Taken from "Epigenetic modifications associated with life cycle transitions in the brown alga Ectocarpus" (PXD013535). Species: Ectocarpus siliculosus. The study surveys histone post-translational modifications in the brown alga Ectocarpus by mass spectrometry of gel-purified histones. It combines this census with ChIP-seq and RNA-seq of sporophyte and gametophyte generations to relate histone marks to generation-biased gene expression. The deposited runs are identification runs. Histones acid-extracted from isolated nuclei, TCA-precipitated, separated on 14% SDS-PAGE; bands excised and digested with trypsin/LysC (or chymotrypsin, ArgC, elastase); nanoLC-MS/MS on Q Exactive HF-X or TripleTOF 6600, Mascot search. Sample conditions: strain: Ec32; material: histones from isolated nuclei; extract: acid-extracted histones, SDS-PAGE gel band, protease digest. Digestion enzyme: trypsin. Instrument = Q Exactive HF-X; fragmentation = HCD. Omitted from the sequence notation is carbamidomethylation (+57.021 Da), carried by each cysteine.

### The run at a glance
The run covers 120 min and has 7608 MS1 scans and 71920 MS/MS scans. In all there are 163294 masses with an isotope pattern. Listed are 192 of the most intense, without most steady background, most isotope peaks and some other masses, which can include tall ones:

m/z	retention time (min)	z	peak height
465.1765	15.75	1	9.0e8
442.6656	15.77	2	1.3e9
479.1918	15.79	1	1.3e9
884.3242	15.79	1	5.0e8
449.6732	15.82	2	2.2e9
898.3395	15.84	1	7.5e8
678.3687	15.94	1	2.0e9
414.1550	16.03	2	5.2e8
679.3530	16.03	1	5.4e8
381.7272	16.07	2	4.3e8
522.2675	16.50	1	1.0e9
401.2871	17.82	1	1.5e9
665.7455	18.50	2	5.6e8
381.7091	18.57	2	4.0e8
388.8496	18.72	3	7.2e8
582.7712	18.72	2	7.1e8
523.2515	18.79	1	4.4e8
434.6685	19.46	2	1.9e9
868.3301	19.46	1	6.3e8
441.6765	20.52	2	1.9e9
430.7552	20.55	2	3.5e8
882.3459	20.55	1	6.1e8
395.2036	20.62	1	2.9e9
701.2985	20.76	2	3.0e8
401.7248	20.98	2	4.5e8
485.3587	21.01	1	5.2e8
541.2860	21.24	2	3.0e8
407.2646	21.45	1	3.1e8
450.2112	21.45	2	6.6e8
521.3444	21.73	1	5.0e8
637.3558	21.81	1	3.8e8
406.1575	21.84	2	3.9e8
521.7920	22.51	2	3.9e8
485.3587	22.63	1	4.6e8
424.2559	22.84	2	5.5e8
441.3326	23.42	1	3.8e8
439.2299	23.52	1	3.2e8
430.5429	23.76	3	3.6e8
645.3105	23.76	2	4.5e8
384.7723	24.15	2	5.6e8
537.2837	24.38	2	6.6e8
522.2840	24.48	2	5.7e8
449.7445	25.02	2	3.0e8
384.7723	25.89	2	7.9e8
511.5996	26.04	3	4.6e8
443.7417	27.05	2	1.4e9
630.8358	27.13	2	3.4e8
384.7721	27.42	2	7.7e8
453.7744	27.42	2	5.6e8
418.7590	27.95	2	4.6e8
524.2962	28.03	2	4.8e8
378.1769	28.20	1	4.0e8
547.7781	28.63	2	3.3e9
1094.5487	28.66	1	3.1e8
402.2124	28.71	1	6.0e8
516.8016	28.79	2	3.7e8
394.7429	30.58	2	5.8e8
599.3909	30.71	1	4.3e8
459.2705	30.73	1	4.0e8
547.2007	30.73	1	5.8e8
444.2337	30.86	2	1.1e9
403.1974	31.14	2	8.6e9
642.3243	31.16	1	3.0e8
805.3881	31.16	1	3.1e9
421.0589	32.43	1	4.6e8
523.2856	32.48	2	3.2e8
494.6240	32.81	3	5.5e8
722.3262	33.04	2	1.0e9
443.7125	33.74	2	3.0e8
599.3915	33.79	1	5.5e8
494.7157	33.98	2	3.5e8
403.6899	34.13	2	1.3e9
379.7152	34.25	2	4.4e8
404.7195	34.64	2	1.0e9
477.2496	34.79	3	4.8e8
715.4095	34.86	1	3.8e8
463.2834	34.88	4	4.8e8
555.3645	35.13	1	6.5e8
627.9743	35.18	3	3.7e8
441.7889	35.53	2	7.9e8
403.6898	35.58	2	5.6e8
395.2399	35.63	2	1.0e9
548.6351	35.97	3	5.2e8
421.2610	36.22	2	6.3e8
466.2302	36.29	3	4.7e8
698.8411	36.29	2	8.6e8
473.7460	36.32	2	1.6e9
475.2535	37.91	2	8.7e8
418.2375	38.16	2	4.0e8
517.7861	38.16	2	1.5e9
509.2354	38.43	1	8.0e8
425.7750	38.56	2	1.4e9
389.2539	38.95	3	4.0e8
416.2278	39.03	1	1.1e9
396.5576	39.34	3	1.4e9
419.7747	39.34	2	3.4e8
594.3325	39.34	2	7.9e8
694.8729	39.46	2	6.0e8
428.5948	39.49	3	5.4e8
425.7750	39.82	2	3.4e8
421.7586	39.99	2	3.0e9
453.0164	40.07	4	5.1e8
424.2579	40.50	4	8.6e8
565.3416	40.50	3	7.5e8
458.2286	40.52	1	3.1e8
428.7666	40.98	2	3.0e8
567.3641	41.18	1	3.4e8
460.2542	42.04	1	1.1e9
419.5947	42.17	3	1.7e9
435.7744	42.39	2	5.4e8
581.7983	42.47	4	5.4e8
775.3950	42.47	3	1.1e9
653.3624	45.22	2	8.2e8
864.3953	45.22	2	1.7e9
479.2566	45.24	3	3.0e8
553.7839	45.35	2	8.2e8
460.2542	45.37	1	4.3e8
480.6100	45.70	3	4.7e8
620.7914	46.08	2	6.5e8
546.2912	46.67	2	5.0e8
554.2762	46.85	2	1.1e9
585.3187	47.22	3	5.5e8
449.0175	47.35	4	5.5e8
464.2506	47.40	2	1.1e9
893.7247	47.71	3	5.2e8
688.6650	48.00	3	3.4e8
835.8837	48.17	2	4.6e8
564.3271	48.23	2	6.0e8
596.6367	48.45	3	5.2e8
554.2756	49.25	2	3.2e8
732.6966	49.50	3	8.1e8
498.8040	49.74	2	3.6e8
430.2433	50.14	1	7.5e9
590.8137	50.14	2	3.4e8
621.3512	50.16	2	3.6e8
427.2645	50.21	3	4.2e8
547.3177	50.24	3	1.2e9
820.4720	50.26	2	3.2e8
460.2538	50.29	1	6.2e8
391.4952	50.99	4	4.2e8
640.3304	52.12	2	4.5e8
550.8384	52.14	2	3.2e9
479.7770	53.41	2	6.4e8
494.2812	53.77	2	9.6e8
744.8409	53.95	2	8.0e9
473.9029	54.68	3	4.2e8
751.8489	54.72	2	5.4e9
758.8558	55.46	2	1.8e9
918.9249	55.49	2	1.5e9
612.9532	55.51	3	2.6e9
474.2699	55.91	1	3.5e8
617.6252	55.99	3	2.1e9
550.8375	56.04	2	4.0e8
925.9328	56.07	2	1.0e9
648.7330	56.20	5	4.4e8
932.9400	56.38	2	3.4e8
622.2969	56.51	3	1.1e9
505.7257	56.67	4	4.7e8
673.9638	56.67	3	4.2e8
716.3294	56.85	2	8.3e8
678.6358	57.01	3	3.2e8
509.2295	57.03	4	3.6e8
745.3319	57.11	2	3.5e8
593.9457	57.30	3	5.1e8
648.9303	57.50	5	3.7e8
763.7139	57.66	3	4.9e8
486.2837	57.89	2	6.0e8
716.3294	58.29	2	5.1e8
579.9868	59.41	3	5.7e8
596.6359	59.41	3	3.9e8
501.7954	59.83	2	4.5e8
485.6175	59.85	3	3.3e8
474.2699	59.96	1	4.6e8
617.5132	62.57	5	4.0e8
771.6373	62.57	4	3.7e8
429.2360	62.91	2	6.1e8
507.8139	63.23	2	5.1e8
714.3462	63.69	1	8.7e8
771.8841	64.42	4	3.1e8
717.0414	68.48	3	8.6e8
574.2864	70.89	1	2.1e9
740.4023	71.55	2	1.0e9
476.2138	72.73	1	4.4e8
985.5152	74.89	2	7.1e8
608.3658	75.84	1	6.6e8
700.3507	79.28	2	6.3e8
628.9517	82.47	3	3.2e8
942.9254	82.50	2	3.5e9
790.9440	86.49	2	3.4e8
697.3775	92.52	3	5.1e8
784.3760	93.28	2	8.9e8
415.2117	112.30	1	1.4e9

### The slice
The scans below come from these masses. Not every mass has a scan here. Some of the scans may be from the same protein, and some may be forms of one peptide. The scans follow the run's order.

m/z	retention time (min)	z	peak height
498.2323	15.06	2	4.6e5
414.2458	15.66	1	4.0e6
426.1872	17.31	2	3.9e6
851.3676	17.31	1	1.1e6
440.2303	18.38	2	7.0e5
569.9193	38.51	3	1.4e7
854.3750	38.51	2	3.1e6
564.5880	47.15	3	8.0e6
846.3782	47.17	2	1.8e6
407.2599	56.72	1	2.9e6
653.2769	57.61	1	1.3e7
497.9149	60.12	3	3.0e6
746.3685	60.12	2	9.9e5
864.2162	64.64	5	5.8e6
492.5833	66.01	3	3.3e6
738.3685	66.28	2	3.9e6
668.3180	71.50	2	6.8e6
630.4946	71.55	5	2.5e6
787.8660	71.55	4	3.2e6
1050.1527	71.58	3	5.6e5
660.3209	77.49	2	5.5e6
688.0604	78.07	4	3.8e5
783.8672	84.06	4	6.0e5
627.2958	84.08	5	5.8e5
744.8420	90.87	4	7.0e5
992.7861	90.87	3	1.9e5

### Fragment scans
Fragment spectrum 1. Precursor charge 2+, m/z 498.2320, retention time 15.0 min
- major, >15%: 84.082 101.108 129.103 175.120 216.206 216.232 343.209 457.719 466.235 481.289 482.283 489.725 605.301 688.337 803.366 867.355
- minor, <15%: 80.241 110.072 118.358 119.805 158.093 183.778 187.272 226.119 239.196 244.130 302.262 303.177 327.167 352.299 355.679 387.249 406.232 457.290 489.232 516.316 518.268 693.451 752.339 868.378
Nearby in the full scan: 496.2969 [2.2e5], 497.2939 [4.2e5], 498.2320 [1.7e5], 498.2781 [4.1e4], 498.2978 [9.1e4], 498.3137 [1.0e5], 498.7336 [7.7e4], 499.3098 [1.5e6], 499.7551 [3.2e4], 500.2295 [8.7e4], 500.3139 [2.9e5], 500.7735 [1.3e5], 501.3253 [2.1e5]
Proposed peptide: KDM(ox)STNQR
Confidence: 99%
Not ruled out: n/a
From: Molecular chaperones HSP70/HSC70, HSP70 superfamily (HSP, D7FK90)
Peak annotations: 84.082 imm K-NH3 | 101.108 a1 | 158.093 y1-NH3 | 175.120 y1 | 226.119 b2-H2O | 244.130 b2 | 303.177 y2 | 327.167 b3-CH4SO | 466.235 p-CH4SO++ | 489.232 p-H2O++ | 489.725 p-NH3++ | 518.268 y4 | 605.301 y5 | 688.337 y6-CH4SO | 752.339 y6 | 803.366 y7-CH4SO | 867.355 y7

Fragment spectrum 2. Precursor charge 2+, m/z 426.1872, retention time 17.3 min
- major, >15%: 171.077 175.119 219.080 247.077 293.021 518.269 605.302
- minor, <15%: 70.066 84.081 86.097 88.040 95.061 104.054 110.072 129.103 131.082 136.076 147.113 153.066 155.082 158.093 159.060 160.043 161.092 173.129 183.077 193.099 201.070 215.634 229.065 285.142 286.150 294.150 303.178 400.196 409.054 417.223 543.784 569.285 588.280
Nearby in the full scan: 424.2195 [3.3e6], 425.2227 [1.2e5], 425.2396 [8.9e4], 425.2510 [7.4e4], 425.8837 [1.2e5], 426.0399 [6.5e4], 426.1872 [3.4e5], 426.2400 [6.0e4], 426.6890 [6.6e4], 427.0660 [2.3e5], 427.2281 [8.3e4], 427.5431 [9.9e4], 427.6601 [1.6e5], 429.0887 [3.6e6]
Relative to scan 1, the neutral mass is about 144.09 Da lighter. Shared peaks include that scan's y1, y2, y4 and y5.
Proposed peptide: DMSTNQR
Confidence: 90%
Not ruled out: n/a
From: Molecular chaperones HSP70/HSC70, HSP70 superfamily (HSP, D7FK90)
Peak annotations: 88.040 a1 | 104.054 imm M | 158.093 y1-NH3 | 175.119 y1 | 219.080 a2 | 229.065 b2-H2O | 247.077 b2 | 286.150 y2-NH3 | 294.150 y5-H2O++ | 303.178 y2 | 400.196 y3-NH3 | 417.223 y3 | 518.269 y4 | 588.280 y5-NH3 | 605.302 y5

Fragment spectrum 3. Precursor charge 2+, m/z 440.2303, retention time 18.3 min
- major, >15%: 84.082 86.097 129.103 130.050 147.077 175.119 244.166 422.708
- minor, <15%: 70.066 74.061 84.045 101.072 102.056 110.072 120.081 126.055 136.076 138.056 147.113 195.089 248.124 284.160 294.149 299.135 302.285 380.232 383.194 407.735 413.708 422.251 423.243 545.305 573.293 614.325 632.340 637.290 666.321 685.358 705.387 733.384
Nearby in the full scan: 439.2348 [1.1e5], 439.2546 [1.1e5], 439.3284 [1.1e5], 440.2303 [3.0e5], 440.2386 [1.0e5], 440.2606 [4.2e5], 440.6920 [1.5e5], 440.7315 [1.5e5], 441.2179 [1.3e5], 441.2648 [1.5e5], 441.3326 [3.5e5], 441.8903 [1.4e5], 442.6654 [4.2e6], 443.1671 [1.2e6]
Proposed peptide: RTLSSSTQ
Confidence: 45%
Not ruled out: anything else [55%]
From: Molecular chaperones HSP70/HSC70, HSP70 superfamily (HSP, D7FK90), if the peptide is right
Peak annotations: 74.061 imm T | 84.045 imm Q-NH3 | 86.097 imm L/I | 101.072 imm Q | 130.050 y1-NH3 | 147.077 y1 | 248.124 y2 | 545.305 b5 | 614.325 b6-H2O | 632.340 b6 | 705.387 a7 | 733.384 b7

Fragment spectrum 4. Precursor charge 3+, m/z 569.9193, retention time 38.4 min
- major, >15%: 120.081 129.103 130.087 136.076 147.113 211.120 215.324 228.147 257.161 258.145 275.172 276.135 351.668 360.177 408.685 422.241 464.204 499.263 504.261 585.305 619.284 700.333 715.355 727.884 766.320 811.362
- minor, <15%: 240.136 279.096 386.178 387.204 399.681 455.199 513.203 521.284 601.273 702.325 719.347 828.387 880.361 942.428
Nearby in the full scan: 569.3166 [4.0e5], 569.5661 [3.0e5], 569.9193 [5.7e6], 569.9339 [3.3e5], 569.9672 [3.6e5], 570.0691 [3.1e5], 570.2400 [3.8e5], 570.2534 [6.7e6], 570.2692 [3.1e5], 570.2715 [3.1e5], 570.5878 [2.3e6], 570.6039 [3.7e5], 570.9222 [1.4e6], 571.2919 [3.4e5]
Proposed peptide: ARFEDM(ox)NQDYFQK
Confidence: 99%
Not ruled out: n/a
From: Molecular chaperones HSP70/HSC70, HSP70 superfamily (HSP, D7FK90)
Peak annotations: 120.081 imm F | 129.103 y1-H2O | 130.087 y1-NH3 | 136.076 imm Y | 147.113 y1 | 211.120 b2-NH3 | 228.147 b2 | 257.161 y2-H2O | 258.145 y2-NH3 | 275.172 y2 | 276.135 int(FQ) | 279.096 int(DY) | 422.241 y3 | 504.261 b4 | 585.305 y4 | 601.273 b5-H2O | 619.284 b5 | 700.333 y5 | 702.325 b6-CH4SO | 766.320 b6 | 811.362 y6-NH3 | 828.387 y6 | 880.361 b7 | 942.428 y7

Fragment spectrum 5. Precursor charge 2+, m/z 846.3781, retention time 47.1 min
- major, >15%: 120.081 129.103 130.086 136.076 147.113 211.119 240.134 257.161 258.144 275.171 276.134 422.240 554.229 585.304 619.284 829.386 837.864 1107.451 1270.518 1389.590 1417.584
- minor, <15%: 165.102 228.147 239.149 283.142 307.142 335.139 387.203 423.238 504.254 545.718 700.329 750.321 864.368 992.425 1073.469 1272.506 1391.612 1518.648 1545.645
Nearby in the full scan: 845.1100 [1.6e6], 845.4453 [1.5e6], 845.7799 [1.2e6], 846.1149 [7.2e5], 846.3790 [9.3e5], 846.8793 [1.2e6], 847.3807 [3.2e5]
Against scan 4, the neutral mass is about 15.99 Da lighter. Recurring here: scan 4's b2, b4, b5, y1, y2, y3, y4 and y5. Shifted by that mass: scan 4's b6 to 750.321, b7 to 864.368.
Proposed peptide: ARFEDMNQDYFQK
Confidence: 99%
Not ruled out: n/a
From: Molecular chaperones HSP70/HSC70, HSP70 superfamily (HSP, D7FK90)
Peak annotations: 120.081 imm F | 129.103 y1-H2O | 130.086 y1-NH3 | 136.076 imm Y | 147.113 y1 | 211.119 b2-NH3 | 228.147 b2 | 257.161 y2-H2O | 258.144 y2-NH3 | 275.171 y2 | 276.134 int(FQ) | 422.240 y3 | 504.254 b4 | 545.718 b9-NH3++ | 554.229 b9++ | 585.304 y4 | 619.284 b5 | 700.329 y5 | 750.321 b6 | 837.864 p-NH3++ | 864.368 b7 | 992.425 b8 | 1073.469 y8 | 1107.451 b9 | 1270.518 b10 | 1389.590 a11 | 1417.584 b11 | 1545.645 b12

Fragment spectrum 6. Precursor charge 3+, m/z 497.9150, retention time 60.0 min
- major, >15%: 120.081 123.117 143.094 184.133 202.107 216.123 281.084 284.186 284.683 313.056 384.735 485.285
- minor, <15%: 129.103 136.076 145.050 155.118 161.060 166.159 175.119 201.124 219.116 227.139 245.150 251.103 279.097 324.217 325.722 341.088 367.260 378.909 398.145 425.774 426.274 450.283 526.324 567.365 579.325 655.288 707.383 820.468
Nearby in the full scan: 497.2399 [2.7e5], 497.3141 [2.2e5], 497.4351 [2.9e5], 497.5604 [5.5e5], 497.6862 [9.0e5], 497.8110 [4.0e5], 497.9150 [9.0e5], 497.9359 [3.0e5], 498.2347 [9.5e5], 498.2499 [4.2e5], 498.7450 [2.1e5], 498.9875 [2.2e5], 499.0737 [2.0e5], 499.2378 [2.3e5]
Proposed peptide: M(ox)VDYFLQEFKR
Confidence: 90%
Not ruled out: n/a
From: Molecular chaperones HSP70/HSC70, HSP70 superfamily (HSP, D7FK90)
Peak annotations: 120.081 imm F | 136.076 imm Y | 175.119 y1 | 219.116 a2 | 450.283 y3 | 579.325 y4 | 707.383 y5 | 820.468 y6

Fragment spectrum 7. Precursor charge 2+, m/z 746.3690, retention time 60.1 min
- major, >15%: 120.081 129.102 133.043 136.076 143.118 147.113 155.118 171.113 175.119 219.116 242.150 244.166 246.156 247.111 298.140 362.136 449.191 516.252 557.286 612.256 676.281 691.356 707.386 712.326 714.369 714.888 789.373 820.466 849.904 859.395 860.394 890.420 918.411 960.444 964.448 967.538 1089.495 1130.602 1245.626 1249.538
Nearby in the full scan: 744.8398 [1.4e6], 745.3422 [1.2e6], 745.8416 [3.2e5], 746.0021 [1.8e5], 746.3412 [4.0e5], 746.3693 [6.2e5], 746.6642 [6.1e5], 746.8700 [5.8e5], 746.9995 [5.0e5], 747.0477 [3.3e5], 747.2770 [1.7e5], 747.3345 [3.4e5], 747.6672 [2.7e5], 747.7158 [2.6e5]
Same neutral mass as scan 6, in a different charge state and at about the same time. Shared peaks include that scan's y1, y5 and y6.
Proposed peptide: M(ox)VDYFLQEFKR
Confidence: 99%
Not ruled out: n/a
From: Molecular chaperones HSP70/HSC70, HSP70 superfamily (HSP, D7FK90)
Peak annotations: 120.081 imm F | 136.076 imm Y | 175.119 y1 | 219.116 a2 | 242.150 int(LQ) | 247.111 b2 | 298.140 b3-CH4SO | 362.136 b3 | 557.286 y8-NH3++ | 707.386 y5 | 714.369 p-CH4SO++ | 820.466 y6 | 967.538 y7 | 1130.602 y8 | 1245.626 y9

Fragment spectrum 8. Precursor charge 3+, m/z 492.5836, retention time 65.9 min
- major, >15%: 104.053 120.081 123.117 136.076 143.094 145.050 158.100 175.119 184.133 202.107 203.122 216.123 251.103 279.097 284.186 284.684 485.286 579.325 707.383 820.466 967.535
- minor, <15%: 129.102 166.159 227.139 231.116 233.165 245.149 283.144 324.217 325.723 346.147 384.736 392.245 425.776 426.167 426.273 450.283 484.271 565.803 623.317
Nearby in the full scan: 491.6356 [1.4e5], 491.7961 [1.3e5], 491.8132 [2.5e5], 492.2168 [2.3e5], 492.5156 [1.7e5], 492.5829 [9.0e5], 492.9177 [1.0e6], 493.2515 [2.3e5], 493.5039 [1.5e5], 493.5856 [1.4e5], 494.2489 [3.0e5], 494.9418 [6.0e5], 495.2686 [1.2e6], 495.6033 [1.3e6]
Compared with scan 6, the neutral mass is about 15.99 Da lighter. Shared peaks include scan 6's y1, y3, y4, y5 and y6.
Proposed peptide: MVDYFLQEFKR
Confidence: 99%
Not ruled out: n/a
From: Molecular chaperones HSP70/HSC70, HSP70 superfamily (HSP, D7FK90)
Peak annotations: 104.053 imm M | 120.081 imm F | 136.076 imm Y | 175.119 y1 | 203.122 a2 | 231.116 b2 | 346.147 b3 | 426.167 int(DYF) | 450.283 y3 | 484.271 y7++ | 565.803 y8++ | 579.325 y4 | 623.317 y9++ | 707.383 y5 | 820.466 y6 | 967.535 y7

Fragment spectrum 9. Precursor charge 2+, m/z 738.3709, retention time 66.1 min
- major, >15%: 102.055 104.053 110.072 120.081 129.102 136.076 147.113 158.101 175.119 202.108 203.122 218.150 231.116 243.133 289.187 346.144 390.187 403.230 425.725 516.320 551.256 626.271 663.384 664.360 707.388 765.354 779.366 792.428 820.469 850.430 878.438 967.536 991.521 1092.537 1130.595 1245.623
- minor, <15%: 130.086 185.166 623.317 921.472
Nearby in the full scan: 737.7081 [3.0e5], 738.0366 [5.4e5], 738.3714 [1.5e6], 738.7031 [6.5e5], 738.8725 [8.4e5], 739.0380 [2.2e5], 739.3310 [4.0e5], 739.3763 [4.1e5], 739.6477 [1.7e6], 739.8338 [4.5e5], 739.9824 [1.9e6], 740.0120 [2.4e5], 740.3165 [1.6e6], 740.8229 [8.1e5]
The same neutral mass as scan 8, in a different charge state and at about the same time. Recurring here: that scan's b2, b3, y1, y5, y6, y7 and y9++.
Proposed peptide: MVDYFLQEFKR
Confidence: 99%
Not ruled out: n/a
From: Molecular chaperones HSP70/HSC70, HSP70 superfamily (HSP, D7FK90)
Peak annotations: 102.055 imm E | 104.053 imm M | 120.081 imm F | 136.076 imm Y | 175.119 y1 | 203.122 a2 | 231.116 b2 | 346.144 b3 | 623.317 y9++ | 707.388 y5 | 820.469 y6 | 967.536 y7 | 1130.595 y8 | 1245.623 y9
Looks chimeric with: LGEHNIDVLEGNEQFINAAK (3+, m/z 737.71): 147.113 y1 | 218.150 y2 | 289.187 y3 | 403.230 y4 | 551.256 b5 | 663.384 y6 | 779.366 b7 | 878.438 b8 | 991.521 b9

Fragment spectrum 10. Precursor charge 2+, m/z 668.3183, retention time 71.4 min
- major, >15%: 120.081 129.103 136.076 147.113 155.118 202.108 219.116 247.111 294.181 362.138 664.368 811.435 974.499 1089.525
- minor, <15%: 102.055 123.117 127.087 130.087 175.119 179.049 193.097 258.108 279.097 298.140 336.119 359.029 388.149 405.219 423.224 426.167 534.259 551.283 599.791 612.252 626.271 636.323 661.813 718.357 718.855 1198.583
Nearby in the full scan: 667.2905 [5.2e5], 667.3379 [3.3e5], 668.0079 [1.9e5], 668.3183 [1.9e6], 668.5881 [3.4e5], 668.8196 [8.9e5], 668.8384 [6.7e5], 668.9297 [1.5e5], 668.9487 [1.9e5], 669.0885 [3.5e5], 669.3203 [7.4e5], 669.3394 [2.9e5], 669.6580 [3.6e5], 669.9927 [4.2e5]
Compared with scan 6, this peptide measures about 156.10 Da lighter. Moved by the same mass: that scan's y3 to 294.181 (y2 here), y4 to 423.224 (y3 here), y5 to 551.283 (y4 here), y6 to 664.368 (y5 here).
Proposed peptide: M(ox)VDYFLQEFK
Confidence: 99%
Not ruled out: n/a
From: Molecular chaperones HSP70/HSC70, HSP70 superfamily (HSP, D7FK90)
Peak annotations: 102.055 imm E | 120.081 imm F | 129.103 y1-H2O | 130.087 y1-NH3 | 136.076 imm Y | 147.113 y1 | 219.116 a2 | 247.111 b2 | 258.108 int(QE) | 279.097 int(DY) | 294.181 y2 | 298.140 b3-CH4SO | 362.138 b3 | 423.224 y3 | 426.167 int(DYF) | 534.259 y4-NH3 | 551.283 y4 | 636.323 p-CH4SO++ | 664.368 y5 | 811.435 y6 | 974.499 y7 | 1089.525 y8

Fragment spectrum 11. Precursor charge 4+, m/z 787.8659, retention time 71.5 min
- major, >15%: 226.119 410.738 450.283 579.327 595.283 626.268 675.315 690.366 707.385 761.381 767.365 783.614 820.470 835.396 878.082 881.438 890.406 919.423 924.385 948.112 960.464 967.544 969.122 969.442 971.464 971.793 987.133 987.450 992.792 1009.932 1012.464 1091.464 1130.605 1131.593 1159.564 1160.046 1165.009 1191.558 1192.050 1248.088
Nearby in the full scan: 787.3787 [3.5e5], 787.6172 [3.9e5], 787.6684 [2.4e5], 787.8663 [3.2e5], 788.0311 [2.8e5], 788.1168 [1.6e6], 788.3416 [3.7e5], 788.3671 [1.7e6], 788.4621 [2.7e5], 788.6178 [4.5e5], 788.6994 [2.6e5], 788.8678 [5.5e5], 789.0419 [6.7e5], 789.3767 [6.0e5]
Relative to scan 7, the neutral mass is about 1656.71 Da heavier. Recurring here: that scan's y5, y6, y7 and y8.
Proposed peptide: ATAGDTHLGGEDFDNRM(ox)VDYFLQEFKR
Confidence: 99%
Not ruled out: n/a
From: Molecular chaperones HSP70/HSC70, HSP70 superfamily (HSP, D7FK90)
Peak annotations: 226.119 b3-H2O | 410.738 y6++ | 450.283 y3 | 579.327 y4 | 690.366 y5-NH3 | 707.385 y5 | 767.365 b8 | 783.614 p-NH3++++ | 820.470 y6 | 878.082 y21+++ | 881.438 y13++ | 967.544 y7 | 969.122 y24+++ | 992.792 y25+++ | 1009.932 b19++ | 1091.464 b20++ | 1130.605 y8 | 1165.009 b21++ | 1191.558 y19++ | 1192.050 y19++ iso1 | 1248.088 y20++

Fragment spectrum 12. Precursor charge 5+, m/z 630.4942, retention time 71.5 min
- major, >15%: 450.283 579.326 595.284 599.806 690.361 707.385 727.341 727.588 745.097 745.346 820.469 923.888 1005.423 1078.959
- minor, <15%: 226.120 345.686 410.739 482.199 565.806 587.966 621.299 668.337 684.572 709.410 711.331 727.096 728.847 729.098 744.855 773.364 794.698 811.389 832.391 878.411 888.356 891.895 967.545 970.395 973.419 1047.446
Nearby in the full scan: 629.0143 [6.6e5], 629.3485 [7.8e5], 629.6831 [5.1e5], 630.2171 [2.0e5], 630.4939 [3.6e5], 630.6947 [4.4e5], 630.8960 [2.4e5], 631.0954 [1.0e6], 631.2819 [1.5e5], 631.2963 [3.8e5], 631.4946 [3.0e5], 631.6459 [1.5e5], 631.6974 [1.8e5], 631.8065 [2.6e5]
Same neutral mass as scan 11, at another charge and at about the same time. Recurring here: scan 11's y3, y4, y5, y6, y6++ and y7.
Proposed peptide: ATAGDTHLGGEDFDNRM(ox)VDYFLQEFKR
Confidence: 90%
Not ruled out: n/a
From: Molecular chaperones HSP70/HSC70, HSP70 superfamily (HSP, D7FK90)
Peak annotations: 226.120 b3-H2O | 345.686 y5-NH3++ | 410.739 y6++ | 450.283 y3 | 565.806 y8++ | 579.326 y4 | 587.966 y13+++ | 690.361 y5-NH3 | 707.385 y5 | 794.698 y19+++ | 820.469 y6 | 832.391 y20+++ | 967.545 y7

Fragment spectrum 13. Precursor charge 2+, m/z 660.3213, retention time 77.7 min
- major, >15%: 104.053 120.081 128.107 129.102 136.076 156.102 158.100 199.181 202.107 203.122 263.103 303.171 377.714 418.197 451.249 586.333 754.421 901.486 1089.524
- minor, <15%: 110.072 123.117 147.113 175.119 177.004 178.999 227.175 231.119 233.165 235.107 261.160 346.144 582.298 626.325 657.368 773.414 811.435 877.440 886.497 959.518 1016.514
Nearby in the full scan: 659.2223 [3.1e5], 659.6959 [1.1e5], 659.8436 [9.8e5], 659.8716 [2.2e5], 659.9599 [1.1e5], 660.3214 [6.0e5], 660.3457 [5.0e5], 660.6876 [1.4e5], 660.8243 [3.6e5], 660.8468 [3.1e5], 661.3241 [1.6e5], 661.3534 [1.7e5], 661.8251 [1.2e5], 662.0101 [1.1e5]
Relative to scan 10, the neutral mass is about 15.99 Da lighter. Recurring here: that scan's y1, y6 and y8. Moved by the same mass: that scan's b2 to 231.119, b3 to 346.144.
Proposed peptide: MVDYFLQEFK
Confidence: 90%
Not ruled out: n/a
From: Molecular chaperones HSP70/HSC70, HSP70 superfamily (HSP, D7FK90)
Peak annotations: 104.053 imm M | 120.081 imm F | 129.102 y1-H2O | 136.076 imm Y | 147.113 y1 | 203.122 a2 | 231.119 b2 | 346.144 b3 | 811.435 y6 | 1089.524 y8

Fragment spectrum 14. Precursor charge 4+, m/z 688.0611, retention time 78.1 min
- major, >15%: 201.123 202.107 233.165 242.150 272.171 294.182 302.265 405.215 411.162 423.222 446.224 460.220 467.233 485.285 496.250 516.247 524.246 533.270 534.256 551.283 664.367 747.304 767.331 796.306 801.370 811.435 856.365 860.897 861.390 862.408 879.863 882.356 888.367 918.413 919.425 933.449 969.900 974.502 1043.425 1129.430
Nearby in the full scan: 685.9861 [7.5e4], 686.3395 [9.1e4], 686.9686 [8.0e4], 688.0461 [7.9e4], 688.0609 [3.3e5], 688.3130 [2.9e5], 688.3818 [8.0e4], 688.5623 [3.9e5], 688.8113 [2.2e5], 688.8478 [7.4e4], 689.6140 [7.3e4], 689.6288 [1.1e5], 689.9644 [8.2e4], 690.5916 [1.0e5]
Relative to scan 10, the neutral mass is about 1413.59 Da heavier. Recurring here: scan 10's y2, y3, y4, y5, y6 and y7.
Proposed peptide: GDTHLGGEDFDNRM(ox)VDYFLQEFK
Confidence: 99%
Not ruled out: n/a
From: Molecular chaperones HSP70/HSC70, HSP70 superfamily (HSP, D7FK90)
Peak annotations: 242.150 int(LQ) | 294.182 y2 | 405.215 y3-H2O | 411.162 b4 | 423.222 y3 | 496.250 a5 | 524.246 b5 | 533.270 y4-H2O | 534.256 y4-NH3 | 551.283 y4 | 664.367 y5 | 767.331 b8 | 811.435 y6 | 860.897 y13++ | 879.863 b16-NH3++ | 882.356 b9 | 888.367 b16++ | 969.900 b17++ | 974.502 y7 | 1043.425 b18++

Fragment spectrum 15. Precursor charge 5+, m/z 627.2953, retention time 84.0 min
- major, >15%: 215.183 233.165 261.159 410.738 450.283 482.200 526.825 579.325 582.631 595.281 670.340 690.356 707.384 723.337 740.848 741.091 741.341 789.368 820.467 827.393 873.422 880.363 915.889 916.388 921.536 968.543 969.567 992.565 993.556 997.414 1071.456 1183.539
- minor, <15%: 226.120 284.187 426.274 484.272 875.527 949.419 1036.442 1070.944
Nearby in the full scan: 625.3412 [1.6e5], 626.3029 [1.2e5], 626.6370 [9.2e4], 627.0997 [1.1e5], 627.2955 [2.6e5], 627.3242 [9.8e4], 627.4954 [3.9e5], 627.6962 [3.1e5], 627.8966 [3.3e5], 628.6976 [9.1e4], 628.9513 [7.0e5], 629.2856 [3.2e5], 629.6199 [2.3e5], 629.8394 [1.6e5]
Relative to scan 11, the neutral mass is about 15.99 Da lighter. The peaks in common include that scan's y3, y4, y5, y6 and y6++. Shifted by that mass, divided by the ion's charge: scan 11's y19++ to 1183.539.
Proposed peptide: ATAGDTHLGGEDFDNRMVDYFLQEFKR
Confidence: 90%
Not ruled out: n/a
From: Molecular chaperones HSP70/HSC70, HSP70 superfamily (HSP, D7FK90)
Peak annotations: 226.120 b3-H2O | 410.738 y6++ | 450.283 y3 | 484.272 y7++ | 579.325 y4 | 582.631 y13+++ | 690.356 y5-NH3 | 707.384 y5 | 789.368 y19+++ | 820.467 y6 | 1183.539 y19++

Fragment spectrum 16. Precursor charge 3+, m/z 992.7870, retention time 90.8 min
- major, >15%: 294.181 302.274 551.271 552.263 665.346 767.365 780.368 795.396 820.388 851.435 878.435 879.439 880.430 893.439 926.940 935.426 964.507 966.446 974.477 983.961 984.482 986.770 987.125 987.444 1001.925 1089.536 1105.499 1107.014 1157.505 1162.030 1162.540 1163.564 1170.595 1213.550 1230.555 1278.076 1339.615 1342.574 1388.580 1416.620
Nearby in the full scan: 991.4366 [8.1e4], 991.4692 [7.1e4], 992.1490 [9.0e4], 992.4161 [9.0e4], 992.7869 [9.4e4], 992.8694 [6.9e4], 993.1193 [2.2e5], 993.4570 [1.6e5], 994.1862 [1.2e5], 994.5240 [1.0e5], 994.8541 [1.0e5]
Compared with scan 11, this peptide measures about 172.10 Da lighter. Recurring here: that scan's b8. Shifted by that mass, divided by the ion's charge: scan 11's y13++ to 795.396 (y12++ here), y19++ to 1105.499 (y18++ here), y20++ to 1162.030 (y19++ here).
Proposed peptide: ATAGDTHLGGEDFDNRMVDYFLQEFK
Confidence: 90%
Not ruled out: n/a
From: Molecular chaperones HSP70/HSC70, HSP70 superfamily (HSP, D7FK90)
Peak annotations: 294.181 y2 | 767.365 b8 | 795.396 y12++ | 935.426 b18-H2O++ | 983.961 y15++ | 986.770 p-H2O+++ | 987.125 p-NH3+++ | 1001.925 b19++ | 1089.536 y8 | 1105.499 y18++ | 1162.030 y19++ | 1162.540 y19++ iso1 | 1170.595 y9-H2O | 1213.550 b22++ | 1230.555 y20++

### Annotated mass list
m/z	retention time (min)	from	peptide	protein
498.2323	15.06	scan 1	KDM(ox)STNQR	HSP
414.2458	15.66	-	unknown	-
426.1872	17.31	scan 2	DMSTNQR	HSP
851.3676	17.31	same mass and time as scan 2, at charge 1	DMSTNQR	HSP
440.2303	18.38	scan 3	RTLSSSTQ (only a guess)	HSP, if the peptide is right
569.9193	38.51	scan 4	ARFEDM(ox)NQDYFQK	HSP
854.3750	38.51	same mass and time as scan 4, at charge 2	ARFEDM(ox)NQDYFQK	HSP
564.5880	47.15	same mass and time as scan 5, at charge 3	ARFEDMNQDYFQK	HSP
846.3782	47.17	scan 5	ARFEDMNQDYFQK	HSP
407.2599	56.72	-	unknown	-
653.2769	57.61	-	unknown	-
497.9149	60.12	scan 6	M(ox)VDYFLQEFKR	HSP
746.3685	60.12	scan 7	M(ox)VDYFLQEFKR	HSP
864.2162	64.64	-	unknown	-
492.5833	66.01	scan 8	MVDYFLQEFKR	HSP
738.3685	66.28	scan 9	MVDYFLQEFKR	HSP
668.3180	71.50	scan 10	M(ox)VDYFLQEFK	HSP
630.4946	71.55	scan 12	ATAGDTHLGGEDFDNRM(ox)VDYFLQEFKR	HSP
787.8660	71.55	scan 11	ATAGDTHLGGEDFDNRM(ox)VDYFLQEFKR	HSP
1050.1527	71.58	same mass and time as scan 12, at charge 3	ATAGDTHLGGEDFDNRM(ox)VDYFLQEFKR	HSP
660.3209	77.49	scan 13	MVDYFLQEFK	HSP
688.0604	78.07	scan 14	GDTHLGGEDFDNRM(ox)VDYFLQEFK	HSP
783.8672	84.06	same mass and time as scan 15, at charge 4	ATAGDTHLGGEDFDNRMVDYFLQEFKR	HSP
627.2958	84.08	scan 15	ATAGDTHLGGEDFDNRMVDYFLQEFKR	HSP
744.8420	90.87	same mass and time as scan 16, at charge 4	ATAGDTHLGGEDFDNRMVDYFLQEFK	HSP
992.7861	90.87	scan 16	ATAGDTHLGGEDFDNRMVDYFLQEFK	HSP

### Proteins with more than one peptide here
- Scans 1, 2, 4, 5, 6, 7, 8, 9, 10, 11, 12, 13, 14, 15 and 16: 8 peptides of Molecular chaperones HSP70/HSC70, HSP70 superfamily (HSP, D7FK90). These scans cover residues 223-249, 253-260 and 302-314 of its 658 residues. Scan 3 may belong here too.